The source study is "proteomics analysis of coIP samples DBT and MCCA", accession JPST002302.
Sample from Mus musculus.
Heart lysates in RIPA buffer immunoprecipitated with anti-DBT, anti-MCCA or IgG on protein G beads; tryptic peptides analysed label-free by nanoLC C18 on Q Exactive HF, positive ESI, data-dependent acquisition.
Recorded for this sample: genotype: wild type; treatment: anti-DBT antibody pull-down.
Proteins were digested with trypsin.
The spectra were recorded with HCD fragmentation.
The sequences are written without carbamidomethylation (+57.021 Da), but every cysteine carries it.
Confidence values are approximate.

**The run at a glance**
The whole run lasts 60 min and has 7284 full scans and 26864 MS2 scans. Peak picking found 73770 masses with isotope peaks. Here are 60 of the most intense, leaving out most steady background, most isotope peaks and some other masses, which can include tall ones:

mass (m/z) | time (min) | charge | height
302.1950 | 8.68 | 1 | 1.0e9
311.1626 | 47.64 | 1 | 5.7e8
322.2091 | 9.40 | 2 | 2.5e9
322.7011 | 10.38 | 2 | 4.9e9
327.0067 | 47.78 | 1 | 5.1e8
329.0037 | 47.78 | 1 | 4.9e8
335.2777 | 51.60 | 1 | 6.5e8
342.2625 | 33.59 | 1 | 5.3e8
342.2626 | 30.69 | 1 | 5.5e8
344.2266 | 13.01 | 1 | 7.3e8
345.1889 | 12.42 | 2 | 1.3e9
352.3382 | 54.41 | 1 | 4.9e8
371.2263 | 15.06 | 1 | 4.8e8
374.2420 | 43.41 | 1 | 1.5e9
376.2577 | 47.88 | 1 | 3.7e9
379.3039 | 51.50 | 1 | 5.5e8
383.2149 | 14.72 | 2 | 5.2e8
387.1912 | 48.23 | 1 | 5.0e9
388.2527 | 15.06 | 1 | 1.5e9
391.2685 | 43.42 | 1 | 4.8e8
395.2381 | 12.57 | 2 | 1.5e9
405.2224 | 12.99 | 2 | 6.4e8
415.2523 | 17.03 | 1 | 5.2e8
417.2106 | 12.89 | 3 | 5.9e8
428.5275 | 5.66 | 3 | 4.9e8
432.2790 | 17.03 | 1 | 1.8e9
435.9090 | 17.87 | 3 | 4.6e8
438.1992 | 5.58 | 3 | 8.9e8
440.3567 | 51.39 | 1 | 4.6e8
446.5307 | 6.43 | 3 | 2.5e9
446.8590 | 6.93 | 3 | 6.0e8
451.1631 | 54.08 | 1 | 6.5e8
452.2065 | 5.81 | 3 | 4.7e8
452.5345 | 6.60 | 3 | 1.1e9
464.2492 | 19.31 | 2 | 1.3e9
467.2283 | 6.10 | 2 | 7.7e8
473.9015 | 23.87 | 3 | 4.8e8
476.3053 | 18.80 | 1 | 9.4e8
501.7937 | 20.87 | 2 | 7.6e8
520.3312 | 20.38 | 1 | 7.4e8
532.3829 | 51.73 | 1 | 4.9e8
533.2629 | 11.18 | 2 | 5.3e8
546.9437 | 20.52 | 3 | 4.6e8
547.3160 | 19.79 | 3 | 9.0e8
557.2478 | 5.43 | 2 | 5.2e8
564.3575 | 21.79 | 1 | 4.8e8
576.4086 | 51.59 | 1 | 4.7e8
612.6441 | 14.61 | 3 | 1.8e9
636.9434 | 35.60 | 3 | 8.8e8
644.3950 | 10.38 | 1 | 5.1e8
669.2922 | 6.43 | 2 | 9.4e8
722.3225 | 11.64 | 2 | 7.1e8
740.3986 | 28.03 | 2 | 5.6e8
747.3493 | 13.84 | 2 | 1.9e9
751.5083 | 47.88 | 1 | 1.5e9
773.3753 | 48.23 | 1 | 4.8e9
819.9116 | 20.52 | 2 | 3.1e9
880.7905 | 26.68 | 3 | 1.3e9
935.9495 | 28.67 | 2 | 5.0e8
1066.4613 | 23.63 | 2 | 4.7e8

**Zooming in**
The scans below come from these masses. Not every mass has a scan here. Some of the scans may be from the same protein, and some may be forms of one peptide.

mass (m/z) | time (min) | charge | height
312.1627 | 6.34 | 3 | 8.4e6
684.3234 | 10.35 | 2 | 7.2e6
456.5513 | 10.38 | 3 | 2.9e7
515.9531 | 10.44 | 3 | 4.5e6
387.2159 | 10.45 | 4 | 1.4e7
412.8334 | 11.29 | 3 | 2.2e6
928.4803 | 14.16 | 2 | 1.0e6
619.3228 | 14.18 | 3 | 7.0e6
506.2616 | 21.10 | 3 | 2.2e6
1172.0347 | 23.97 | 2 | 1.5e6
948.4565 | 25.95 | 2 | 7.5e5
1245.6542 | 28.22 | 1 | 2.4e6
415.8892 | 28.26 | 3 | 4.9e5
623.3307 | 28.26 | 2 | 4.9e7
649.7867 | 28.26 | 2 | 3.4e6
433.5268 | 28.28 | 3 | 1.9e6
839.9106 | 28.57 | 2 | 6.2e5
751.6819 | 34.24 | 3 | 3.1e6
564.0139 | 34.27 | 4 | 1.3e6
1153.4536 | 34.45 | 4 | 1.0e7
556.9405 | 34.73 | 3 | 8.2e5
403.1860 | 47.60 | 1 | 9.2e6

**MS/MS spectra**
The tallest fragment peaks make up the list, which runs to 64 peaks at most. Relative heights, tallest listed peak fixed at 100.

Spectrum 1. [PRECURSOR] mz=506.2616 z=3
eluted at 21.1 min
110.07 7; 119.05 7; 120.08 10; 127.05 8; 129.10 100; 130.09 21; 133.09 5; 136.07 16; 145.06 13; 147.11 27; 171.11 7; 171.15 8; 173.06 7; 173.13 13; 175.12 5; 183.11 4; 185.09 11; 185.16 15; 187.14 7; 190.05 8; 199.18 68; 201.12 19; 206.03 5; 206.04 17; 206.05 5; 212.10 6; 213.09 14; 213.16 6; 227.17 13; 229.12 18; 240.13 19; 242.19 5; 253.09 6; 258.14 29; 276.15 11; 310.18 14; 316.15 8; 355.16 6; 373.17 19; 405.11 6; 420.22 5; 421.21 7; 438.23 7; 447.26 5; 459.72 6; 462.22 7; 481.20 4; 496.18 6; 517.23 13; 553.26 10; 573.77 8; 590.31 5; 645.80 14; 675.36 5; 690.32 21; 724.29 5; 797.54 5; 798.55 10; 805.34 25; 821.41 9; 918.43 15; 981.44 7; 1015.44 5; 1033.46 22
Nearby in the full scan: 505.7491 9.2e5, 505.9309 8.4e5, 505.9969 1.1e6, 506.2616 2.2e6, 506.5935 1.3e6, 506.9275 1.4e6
Shortlist:
- LLGSLDIDHN(+0.98)QYK - 0.90
Source protein: Myosin-6 (Myh6, Q02566) (or a close relative)
Annotation: immonium H 110.07, y1-H2O 129.10, y1-NH3 130.09, immonium Y 136.07, y1 147.11, a2 199.18, b2 227.17, internal LGS-H2O 240.13, internal LGS 258.14, y2 310.18, internal SLD 316.15, internal GSLD 373.17, y3-H2O 420.22, y3-NH3 421.21, y3 438.23, y7²⁺ 459.72, internal DIDH 481.20, internal DHN(+0.98)Q 496.18, y8²⁺ 517.23, y4 553.26, y9²⁺ 573.77, y11²⁺ 645.80, y5 690.32, y6 805.34, y7 918.43, y8-H2O 1015.44, y8 1033.46

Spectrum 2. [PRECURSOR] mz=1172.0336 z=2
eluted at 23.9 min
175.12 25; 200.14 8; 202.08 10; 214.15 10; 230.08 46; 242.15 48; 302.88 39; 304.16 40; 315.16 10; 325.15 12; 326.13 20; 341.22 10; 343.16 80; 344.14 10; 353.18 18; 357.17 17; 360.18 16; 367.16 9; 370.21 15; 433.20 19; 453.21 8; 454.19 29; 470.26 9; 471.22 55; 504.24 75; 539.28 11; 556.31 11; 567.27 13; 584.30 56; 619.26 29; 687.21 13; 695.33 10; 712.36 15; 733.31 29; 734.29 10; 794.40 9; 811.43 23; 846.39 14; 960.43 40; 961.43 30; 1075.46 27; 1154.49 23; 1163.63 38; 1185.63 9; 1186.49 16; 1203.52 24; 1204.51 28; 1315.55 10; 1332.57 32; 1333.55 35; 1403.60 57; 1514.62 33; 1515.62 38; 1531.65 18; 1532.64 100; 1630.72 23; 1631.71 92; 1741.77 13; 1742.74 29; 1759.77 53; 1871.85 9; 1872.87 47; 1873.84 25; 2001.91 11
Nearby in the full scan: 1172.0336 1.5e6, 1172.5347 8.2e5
Shortlist:
- NDLQLQVQ(+0.98)AEQDNLNDAEER - 0.99
Source protein: Myosin-6 (Myh6, Q02566)
Annotation: y1 175.12, a2 202.08, internal LQ-CO 214.15, b2 230.08, internal LQ 242.15, y2 304.16, a3 315.16, b3-H2O 325.15, b3-NH3 326.13, internal LQV 341.22, b3 343.16, internal DLQ 357.17, internal QLQ 370.21, y3 433.20, b4-H2O 453.21, b4-NH3 454.19, internal DLQL 470.26, b4 471.22, y4 504.24, a5 556.31, b5-NH3 567.27, b5 584.30, y5 619.26, b6-NH3 695.33, b6 712.36, y6 733.31, b7-NH3 794.40, b7 811.43, y7 846.39, y8 960.43, y9 1075.46, y10-NH3 1186.49, y10 1203.52, y10 M+1 1204.51, y11 1332.57, y12 1403.60, y13-H2O 1514.62, y13-NH3 1515.62, y13 1532.64, y14 1631.71, y15-H2O 1741.77, y15-NH3 1742.74, y15 1759.77, y16 1872.87

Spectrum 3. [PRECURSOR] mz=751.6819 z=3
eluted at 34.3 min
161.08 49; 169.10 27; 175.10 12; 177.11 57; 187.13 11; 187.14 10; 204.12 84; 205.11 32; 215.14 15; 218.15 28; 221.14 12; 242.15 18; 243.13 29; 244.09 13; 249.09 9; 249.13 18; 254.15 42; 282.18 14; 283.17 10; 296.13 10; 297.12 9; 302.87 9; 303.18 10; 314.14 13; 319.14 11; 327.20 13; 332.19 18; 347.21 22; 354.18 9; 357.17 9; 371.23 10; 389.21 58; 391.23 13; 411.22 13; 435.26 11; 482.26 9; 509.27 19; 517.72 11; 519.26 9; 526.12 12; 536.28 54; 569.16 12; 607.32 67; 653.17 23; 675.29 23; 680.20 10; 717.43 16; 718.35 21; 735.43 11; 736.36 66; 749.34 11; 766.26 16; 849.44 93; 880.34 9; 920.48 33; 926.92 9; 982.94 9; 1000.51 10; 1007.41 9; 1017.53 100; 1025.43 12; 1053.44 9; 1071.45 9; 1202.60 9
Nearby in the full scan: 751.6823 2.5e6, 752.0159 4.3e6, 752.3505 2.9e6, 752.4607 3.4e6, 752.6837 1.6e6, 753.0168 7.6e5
Shortlist:
- GTLEDQIIQANPALEAFGNAK and an iron(III) ion in place of three protons (+52.911 Da), position not fixed by the fragments - 0.90
Source protein: Myosin-6 (Myh6, Q02566) (or a close relative)
Annotation: internal PA 169.10, internal TL-CO 187.14, internal TL 215.14, y2 218.15, internal QI 242.15, internal LE 243.13, b3-H2O 254.15, internal PAL 282.18, internal QAN 314.14, internal FGN 319.14, y3 332.19, internal ANPA 354.18, y4 389.21, internal PALE 411.22, internal PALEA 482.26, y10²⁺ 509.27, y5-NH3 519.26, y5 536.28, y6 607.32, y7-H2O 718.35, y7 736.36, y8 849.44, y9 920.48, y17²⁺ 926.92, y10-NH3 1000.51, y10 1017.53, y12 1202.60

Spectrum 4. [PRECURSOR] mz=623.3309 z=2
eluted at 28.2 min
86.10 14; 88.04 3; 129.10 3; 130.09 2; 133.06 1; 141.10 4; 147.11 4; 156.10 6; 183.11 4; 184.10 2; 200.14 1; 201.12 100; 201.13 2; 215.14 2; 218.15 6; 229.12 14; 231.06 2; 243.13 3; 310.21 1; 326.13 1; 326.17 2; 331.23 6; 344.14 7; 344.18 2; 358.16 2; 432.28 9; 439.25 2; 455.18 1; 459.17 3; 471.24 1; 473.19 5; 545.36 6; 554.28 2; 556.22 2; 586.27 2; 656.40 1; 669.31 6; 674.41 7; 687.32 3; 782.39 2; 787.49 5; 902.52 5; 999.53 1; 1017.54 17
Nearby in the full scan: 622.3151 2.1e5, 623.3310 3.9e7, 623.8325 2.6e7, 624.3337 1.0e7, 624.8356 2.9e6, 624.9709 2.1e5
Shortlist:
- DIDDLELTLAK - 0.99
Source protein: Myosin-6 (Myh6, Q02566) (or a close relative)
Annotation: immonium L/I 86.10, a1 88.04, y1-H2O 129.10, y1-NH3 130.09, y1 147.11, y2-H2O 200.14, a2 201.12, internal LT 215.14, y2 218.15, b2 229.12, internal DD 231.06, internal LE 243.13, b3-H2O 326.13, internal ELT-H2O 326.17, y3 331.23, b3 344.14, internal ELT 344.18, internal DLE 358.16, y4 432.28, b4 459.17, internal DLEL 471.24, internal DDLE 473.19, y5 545.36, y6-H2O 656.40, y6 674.41, y7 787.49, y8 902.52, y9-H2O 999.53, y9 1017.54

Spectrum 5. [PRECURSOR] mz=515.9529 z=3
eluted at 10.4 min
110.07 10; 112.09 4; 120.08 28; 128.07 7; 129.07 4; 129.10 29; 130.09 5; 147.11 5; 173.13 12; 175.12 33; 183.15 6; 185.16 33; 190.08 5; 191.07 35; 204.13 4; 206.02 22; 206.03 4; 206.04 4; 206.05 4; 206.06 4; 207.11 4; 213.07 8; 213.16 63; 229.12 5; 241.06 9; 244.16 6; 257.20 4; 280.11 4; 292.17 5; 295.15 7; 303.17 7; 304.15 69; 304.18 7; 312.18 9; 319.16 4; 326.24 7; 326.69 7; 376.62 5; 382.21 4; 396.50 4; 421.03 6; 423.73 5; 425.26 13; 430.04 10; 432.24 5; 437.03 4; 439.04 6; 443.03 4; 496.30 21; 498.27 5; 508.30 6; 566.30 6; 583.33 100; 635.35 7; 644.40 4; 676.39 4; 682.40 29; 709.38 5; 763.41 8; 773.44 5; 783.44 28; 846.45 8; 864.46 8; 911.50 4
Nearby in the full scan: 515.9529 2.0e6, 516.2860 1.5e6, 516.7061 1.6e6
Shortlist:
- KKGSSFQTVSALHR - 0.99
Source protein: Myosin-6 (Myh6, Q02566) (or a close relative)
Annotation: immonium H 110.07, immonium R-NH3 112.09, immonium F 120.08, b2²⁺ 129.10, y1 175.12, b2 257.20, y5²⁺ 292.17, y2-NH3 295.15, y2 312.18, b7²⁺ 382.21, b8-H2O²⁺ 423.73, y3 425.26, y4 496.30, y5-NH3 566.30, y5 583.33, b6 635.35, y6 682.40, y13²⁺ 709.38, b7 763.41, y7 783.44, b8-H2O 846.45, b8 864.46, y8 911.50

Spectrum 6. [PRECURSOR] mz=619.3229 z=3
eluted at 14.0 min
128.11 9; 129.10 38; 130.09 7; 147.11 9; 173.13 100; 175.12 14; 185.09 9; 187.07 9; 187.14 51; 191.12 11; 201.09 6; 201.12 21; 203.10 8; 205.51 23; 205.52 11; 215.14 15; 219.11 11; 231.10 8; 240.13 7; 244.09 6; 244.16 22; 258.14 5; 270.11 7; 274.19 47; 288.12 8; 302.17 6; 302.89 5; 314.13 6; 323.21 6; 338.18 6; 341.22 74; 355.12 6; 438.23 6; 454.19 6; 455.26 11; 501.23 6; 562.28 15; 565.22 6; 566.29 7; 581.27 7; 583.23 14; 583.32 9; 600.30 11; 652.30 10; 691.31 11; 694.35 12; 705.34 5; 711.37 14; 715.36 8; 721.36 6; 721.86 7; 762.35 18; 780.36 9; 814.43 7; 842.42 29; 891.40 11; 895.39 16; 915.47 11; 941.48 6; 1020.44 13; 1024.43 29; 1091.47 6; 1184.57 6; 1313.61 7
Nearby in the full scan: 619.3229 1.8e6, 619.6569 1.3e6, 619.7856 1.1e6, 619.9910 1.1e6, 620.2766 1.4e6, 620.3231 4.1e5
Shortlist:
- TVTIKEDQVMQQNPPK - 0.99
Source protein: Myosin-6 (Myh6, Q02566)
Annotation: y1-H2O 129.10, y1-NH3 130.09, y1 147.11, a2 173.13, b2 201.12, internal KE-H2O 240.13, internal DQ 244.09, y2 244.16, internal KE 258.14, b3 302.17, y3-H2O 323.21, y3 341.22, y4-NH3 438.23, y4 455.26, internal KEDQ 501.23, y5-NH3 566.29, y5 583.32, y6-NH3 694.35, y6 711.37, y12²⁺ 721.36, y12²⁺ M+1 721.86, y7 842.42, b8 915.47, y8 941.48, y10 1184.57, y11 1313.61
Likely also present: TLEDQANEYR, charge 2, m/z 619.78; its peaks: y1 175.12, b2 215.14, y2 338.18, y4 581.27, y5 652.30, y6 780.36, y7 895.39, y8 1024.43

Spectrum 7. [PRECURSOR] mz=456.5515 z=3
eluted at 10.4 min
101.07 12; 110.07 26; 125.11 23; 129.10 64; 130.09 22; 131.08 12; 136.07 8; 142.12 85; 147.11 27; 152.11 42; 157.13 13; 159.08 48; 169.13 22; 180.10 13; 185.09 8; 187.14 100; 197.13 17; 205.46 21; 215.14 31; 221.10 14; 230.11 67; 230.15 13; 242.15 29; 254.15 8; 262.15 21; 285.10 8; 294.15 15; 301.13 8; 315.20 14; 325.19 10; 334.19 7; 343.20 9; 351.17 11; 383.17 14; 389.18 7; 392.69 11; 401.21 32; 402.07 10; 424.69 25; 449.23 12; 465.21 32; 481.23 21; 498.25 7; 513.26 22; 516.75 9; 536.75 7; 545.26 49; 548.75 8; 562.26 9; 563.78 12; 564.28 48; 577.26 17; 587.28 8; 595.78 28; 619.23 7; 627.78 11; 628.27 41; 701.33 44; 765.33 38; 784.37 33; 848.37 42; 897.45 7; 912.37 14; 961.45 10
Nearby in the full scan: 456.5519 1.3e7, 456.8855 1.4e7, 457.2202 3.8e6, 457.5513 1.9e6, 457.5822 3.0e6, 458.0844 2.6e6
Shortlist:
- LTGAIM(+15.99)HYGNM(+15.99)K - 0.99
Source protein: Myosin-6 (Myh6, Q02566)
Annotation: immonium H 110.07, y1-H2O 129.10, y1-NH3 130.09, immonium Y 136.07, y1 147.11, a2 187.14, b2-H2O 197.13, b2 215.14, internal TGA 230.11, y2-CH4SO 230.15, internal GAI 242.15, b3-H2O 254.15, y2 294.15, a4 315.20, b4-H2O 325.19, b4 343.20, y6-CH4SO²⁺ 351.17, y6²⁺ 383.17, internal GAIM(+15.99) 389.18, y4-CH4SO 401.21, y4 465.21, y9-CH4SO²⁺ 516.75, y10-CH4SO²⁺ 545.26, y9²⁺ 548.75, y5-CH4SO 564.28, y10²⁺ 577.26, y11-CH4SO²⁺ 595.78, y11²⁺ 627.78, y5 628.27, y6-CH4SO 701.33, y6 765.33, y7-CH4SO 848.37, y7 912.37, y8-CH4SO 961.45

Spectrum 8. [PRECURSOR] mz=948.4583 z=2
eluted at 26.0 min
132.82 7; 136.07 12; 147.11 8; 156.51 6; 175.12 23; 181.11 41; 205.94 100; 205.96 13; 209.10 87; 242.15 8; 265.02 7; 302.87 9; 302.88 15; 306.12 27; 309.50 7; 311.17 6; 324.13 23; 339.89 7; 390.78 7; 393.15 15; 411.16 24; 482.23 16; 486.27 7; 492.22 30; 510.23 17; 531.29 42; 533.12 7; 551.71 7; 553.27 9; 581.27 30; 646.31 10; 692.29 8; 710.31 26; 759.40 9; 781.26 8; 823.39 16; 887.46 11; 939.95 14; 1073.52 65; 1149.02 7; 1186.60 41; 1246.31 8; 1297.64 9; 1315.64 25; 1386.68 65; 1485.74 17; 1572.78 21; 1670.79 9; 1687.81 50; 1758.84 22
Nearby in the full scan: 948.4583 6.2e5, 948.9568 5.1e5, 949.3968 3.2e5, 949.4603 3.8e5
Shortlist:
- HADSVAELGEQIDNLQ(+0.98)R - 0.75
- HADSVAELGEQIDN(+0.98)LQR - 0.20
These differ only in where the modification sits.
Source protein: Myosin-6 (Myh6, Q02566) (or a close relative)
Annotation under the best match: y1 175.12, a2 181.11, b2 209.10, internal QI 242.15, b3-H2O 306.12, b3 324.13, b4-H2O 393.15, b4 411.16, a5 482.23, b5-H2O 492.22, b5 510.23, y4 531.29, b6 581.27, y5 646.31, b7-H2O 692.29, b7 710.31, y6 759.40, b8 823.39, y7 887.46, p-NH3²⁺ 939.95, y9 1073.52, y10 1186.60, y11-H2O 1297.64, y11 1315.64, y12 1386.68, y13 1485.74, y14 1572.78, y15-NH3 1670.79, y15 1687.81, y16 1758.84

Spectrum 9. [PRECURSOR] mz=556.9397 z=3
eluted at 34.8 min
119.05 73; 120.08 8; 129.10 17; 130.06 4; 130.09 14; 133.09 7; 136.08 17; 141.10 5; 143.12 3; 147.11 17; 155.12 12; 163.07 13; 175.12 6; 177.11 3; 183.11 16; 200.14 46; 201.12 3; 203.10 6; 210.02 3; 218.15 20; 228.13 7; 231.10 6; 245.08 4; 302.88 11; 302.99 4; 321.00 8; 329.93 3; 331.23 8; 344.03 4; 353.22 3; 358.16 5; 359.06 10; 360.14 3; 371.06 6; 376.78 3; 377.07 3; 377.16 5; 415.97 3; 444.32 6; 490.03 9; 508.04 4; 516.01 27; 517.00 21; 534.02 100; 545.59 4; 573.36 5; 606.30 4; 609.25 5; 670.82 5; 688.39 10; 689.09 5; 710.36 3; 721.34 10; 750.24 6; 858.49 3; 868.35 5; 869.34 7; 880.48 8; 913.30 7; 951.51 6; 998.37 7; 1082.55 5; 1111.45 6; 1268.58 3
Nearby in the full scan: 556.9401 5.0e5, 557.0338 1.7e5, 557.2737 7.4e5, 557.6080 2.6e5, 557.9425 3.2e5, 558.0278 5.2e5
Shortlist:
- NLTEEMAGLDEIIAK, carrying a sodium ion in place of a proton (+21.982 Da) at an undetermined site - 0.90
Source protein: Myosin-6 (Myh6, Q02566)
Annotation: y1-H2O 129.10, y1-NH3 130.09, y1 147.11, a2 200.14, y2-NH3 201.12, y2 218.15, b2 228.13, y3 331.23, internal TEE 360.14, y4 444.32, y5 573.36, y11²⁺ 606.30, y12²⁺ 670.82, y6 710.36, y13²⁺ 721.34, y8 880.48, y9 951.51, y10 1082.55

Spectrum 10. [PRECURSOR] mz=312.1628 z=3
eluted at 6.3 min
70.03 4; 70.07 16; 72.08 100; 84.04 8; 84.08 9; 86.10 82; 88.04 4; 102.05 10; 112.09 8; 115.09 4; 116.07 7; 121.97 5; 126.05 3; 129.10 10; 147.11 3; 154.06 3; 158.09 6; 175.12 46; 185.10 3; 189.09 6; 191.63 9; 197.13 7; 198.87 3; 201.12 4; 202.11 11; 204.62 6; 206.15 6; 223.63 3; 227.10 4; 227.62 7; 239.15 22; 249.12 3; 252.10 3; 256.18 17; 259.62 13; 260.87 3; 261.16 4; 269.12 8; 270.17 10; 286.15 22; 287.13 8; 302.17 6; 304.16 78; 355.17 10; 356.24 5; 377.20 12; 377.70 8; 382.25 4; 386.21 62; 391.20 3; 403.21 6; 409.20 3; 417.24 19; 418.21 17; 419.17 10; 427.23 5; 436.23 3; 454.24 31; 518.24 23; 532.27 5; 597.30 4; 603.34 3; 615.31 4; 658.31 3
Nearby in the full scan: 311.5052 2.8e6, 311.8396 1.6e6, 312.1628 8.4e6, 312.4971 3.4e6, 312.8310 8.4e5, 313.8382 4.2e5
Shortlist:
- VRM(+15.99)DLER - 0.99
Source protein: Myosin-6 (Myh6, Q02566) (or a close relative)
Annotation: immonium V 72.08, immonium E-H2O 84.04, immonium L/I 86.10, immonium D 88.04, immonium E 102.05, immonium R-NH3 112.09, y1-NH3 158.09, y1 175.12, b3²⁺ 202.11, b2-NH3 239.15, b2 256.18, b4²⁺ 259.62, y2-H2O 286.15, y2-NH3 287.13, y2 304.16, y6-CH4SO²⁺ 386.21, b3 403.21, y6-H2O²⁺ 409.20, y3 417.24, y6²⁺ 418.21, internal RM(+15.99)D 419.17, b4-CH4SO 454.24, b4 518.24, y4 532.27, y5-CH4SO 615.31

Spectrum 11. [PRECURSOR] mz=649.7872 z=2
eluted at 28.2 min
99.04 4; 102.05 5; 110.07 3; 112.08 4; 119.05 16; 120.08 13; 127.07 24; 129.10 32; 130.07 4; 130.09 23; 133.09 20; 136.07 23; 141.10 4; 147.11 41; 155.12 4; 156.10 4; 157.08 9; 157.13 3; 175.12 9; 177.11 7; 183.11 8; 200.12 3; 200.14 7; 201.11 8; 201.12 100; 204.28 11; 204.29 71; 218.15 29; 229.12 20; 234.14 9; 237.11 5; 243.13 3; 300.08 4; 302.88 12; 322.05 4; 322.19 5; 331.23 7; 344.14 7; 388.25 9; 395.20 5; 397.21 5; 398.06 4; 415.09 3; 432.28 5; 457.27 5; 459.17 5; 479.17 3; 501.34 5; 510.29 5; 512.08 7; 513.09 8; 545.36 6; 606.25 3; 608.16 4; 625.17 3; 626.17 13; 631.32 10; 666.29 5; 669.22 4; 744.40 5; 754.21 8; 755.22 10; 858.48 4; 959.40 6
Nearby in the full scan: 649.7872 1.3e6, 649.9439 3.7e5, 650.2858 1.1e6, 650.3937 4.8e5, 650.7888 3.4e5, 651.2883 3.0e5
Relative to scan 4, this peptide measures about 52.91 Da heavier. Recurring here: scan 4's b2, b3, y1, y2, y3, y4 and y5. Shifted by that mass: scan 4's b4 to 512.08.
Shortlist:
- DIDDLELTLAK, carrying an iron(III) ion in place of three protons (+52.911 Da) at an undetermined site - 0.90
Source protein: Myosin-6 (Myh6, Q02566) (or a close relative)
Annotation: immonium E 102.05, y1-H2O 129.10, y1-NH3 130.09, y1 147.11, y2-H2O 200.14, a2 201.12, y2 218.15, b2 229.12, y3 331.23, b3 344.14, y4 432.28, b4 512.08, y5 545.36, b5 625.17, b6 754.21

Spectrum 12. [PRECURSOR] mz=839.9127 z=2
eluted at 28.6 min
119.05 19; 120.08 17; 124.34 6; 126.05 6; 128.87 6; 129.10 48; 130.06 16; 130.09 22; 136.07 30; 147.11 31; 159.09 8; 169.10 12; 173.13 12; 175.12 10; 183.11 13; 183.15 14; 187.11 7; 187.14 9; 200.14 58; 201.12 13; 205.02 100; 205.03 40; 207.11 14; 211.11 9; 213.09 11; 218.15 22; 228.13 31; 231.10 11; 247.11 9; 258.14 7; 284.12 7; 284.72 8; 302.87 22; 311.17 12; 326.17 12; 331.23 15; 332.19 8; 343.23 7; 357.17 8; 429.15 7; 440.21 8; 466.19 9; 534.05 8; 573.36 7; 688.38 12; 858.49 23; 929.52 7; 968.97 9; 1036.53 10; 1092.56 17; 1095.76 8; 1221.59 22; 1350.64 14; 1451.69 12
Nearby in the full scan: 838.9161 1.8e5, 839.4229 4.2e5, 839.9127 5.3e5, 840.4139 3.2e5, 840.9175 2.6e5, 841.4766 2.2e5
Relative to scan 9, this peptide measures about 10.01 Da heavier. Recurring here: that scan's b2, y1, y2, y3 and y5. Moved by the same mass: that scan's y10 to 1092.56.
Shortlist:
- NLTEEM(+31.99)AGLDEIIAK - 0.90
Source protein: Myosin-6 (Myh6, Q02566)
Annotation: y1-H2O 129.10, y1-NH3 130.09, y1 147.11, a2 200.14, y2-NH3 201.12, b2-NH3 211.11, y2 218.15, b2 228.13, b3-H2O 311.17, y3 331.23, internal AGLD 357.17, b4-H2O 440.21, y5 573.36, y6 688.38, y8 858.49, y9 929.52, y10 1092.56, y11 1221.59, y12 1350.64, y13 1451.69

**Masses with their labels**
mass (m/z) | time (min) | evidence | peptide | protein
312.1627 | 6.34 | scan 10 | VRM(+15.99)DLER | Myh6 (or a close relative)
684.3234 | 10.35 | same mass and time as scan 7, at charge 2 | LTGAIM(+15.99)HYGNM(+15.99)K | Myh6
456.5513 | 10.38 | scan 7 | LTGAIM(+15.99)HYGNM(+15.99)K | Myh6
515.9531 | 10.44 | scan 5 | KKGSSFQTVSALHR | Myh6 (or a close relative)
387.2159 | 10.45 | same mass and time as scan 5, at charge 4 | KKGSSFQTVSALHR | Myh6 (or a close relative)
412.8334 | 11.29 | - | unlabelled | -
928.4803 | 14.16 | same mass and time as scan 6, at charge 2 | TVTIKEDQVMQQNPPK | Myh6
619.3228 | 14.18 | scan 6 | TVTIKEDQVMQQNPPK | Myh6
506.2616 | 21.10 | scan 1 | LLGSLDIDHN(+0.98)QYK | Myh6 (or a close relative)
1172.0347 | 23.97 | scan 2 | NDLQLQVQ(+0.98)AEQDNLNDAEER | Myh6
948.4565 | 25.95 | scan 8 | HADSVAELGEQIDNLQ(+0.98)R (site uncertain) | Myh6 (or a close relative)
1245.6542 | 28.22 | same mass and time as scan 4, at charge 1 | DIDDLELTLAK | Myh6 (or a close relative)
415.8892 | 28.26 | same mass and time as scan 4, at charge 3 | DIDDLELTLAK | Myh6 (or a close relative)
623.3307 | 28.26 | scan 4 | DIDDLELTLAK | Myh6 (or a close relative)
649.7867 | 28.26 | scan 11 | DIDDLELTLAK + an iron(III) ion in place of three protons (+52.911 Da) (site open) | Myh6 (or a close relative)
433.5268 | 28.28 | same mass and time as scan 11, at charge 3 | DIDDLELTLAK with an iron(III) ion in place of three protons (+52.911 Da); the site is not settled | Myh6 (or a close relative)
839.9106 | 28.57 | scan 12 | NLTEEM(+31.99)AGLDEIIAK | Myh6
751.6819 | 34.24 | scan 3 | GTLEDQIIQANPALEAFGNAK with an iron(III) ion in place of three protons (+52.911 Da) (unlocalised) | Myh6 (or a close relative)
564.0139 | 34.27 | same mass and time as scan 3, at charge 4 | GTLEDQIIQANPALEAFGNAK + an iron(III) ion in place of three protons (+52.911 Da) (site open) | Myh6 (or a close relative)
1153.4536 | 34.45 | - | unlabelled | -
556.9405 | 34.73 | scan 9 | NLTEEMAGLDEIIAK with a sodium ion in place of a proton (+21.982 Da); the site is not settled | Myh6
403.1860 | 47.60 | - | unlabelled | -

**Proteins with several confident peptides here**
- Scans 1, 2, 3, 4, 5, 6, 7, 8, 9, 10, 11 and 12: 10 peptides of Myosin-6 (Myh6, Q02566). These scans cover residues 68-83, 215-235, 353-364, 641-654, 747-759, 887-906, 955-965, 979-993, 1046-1052 and 1198-1214 of its 1938 residues. 6 of the peptides could also come from a close relative.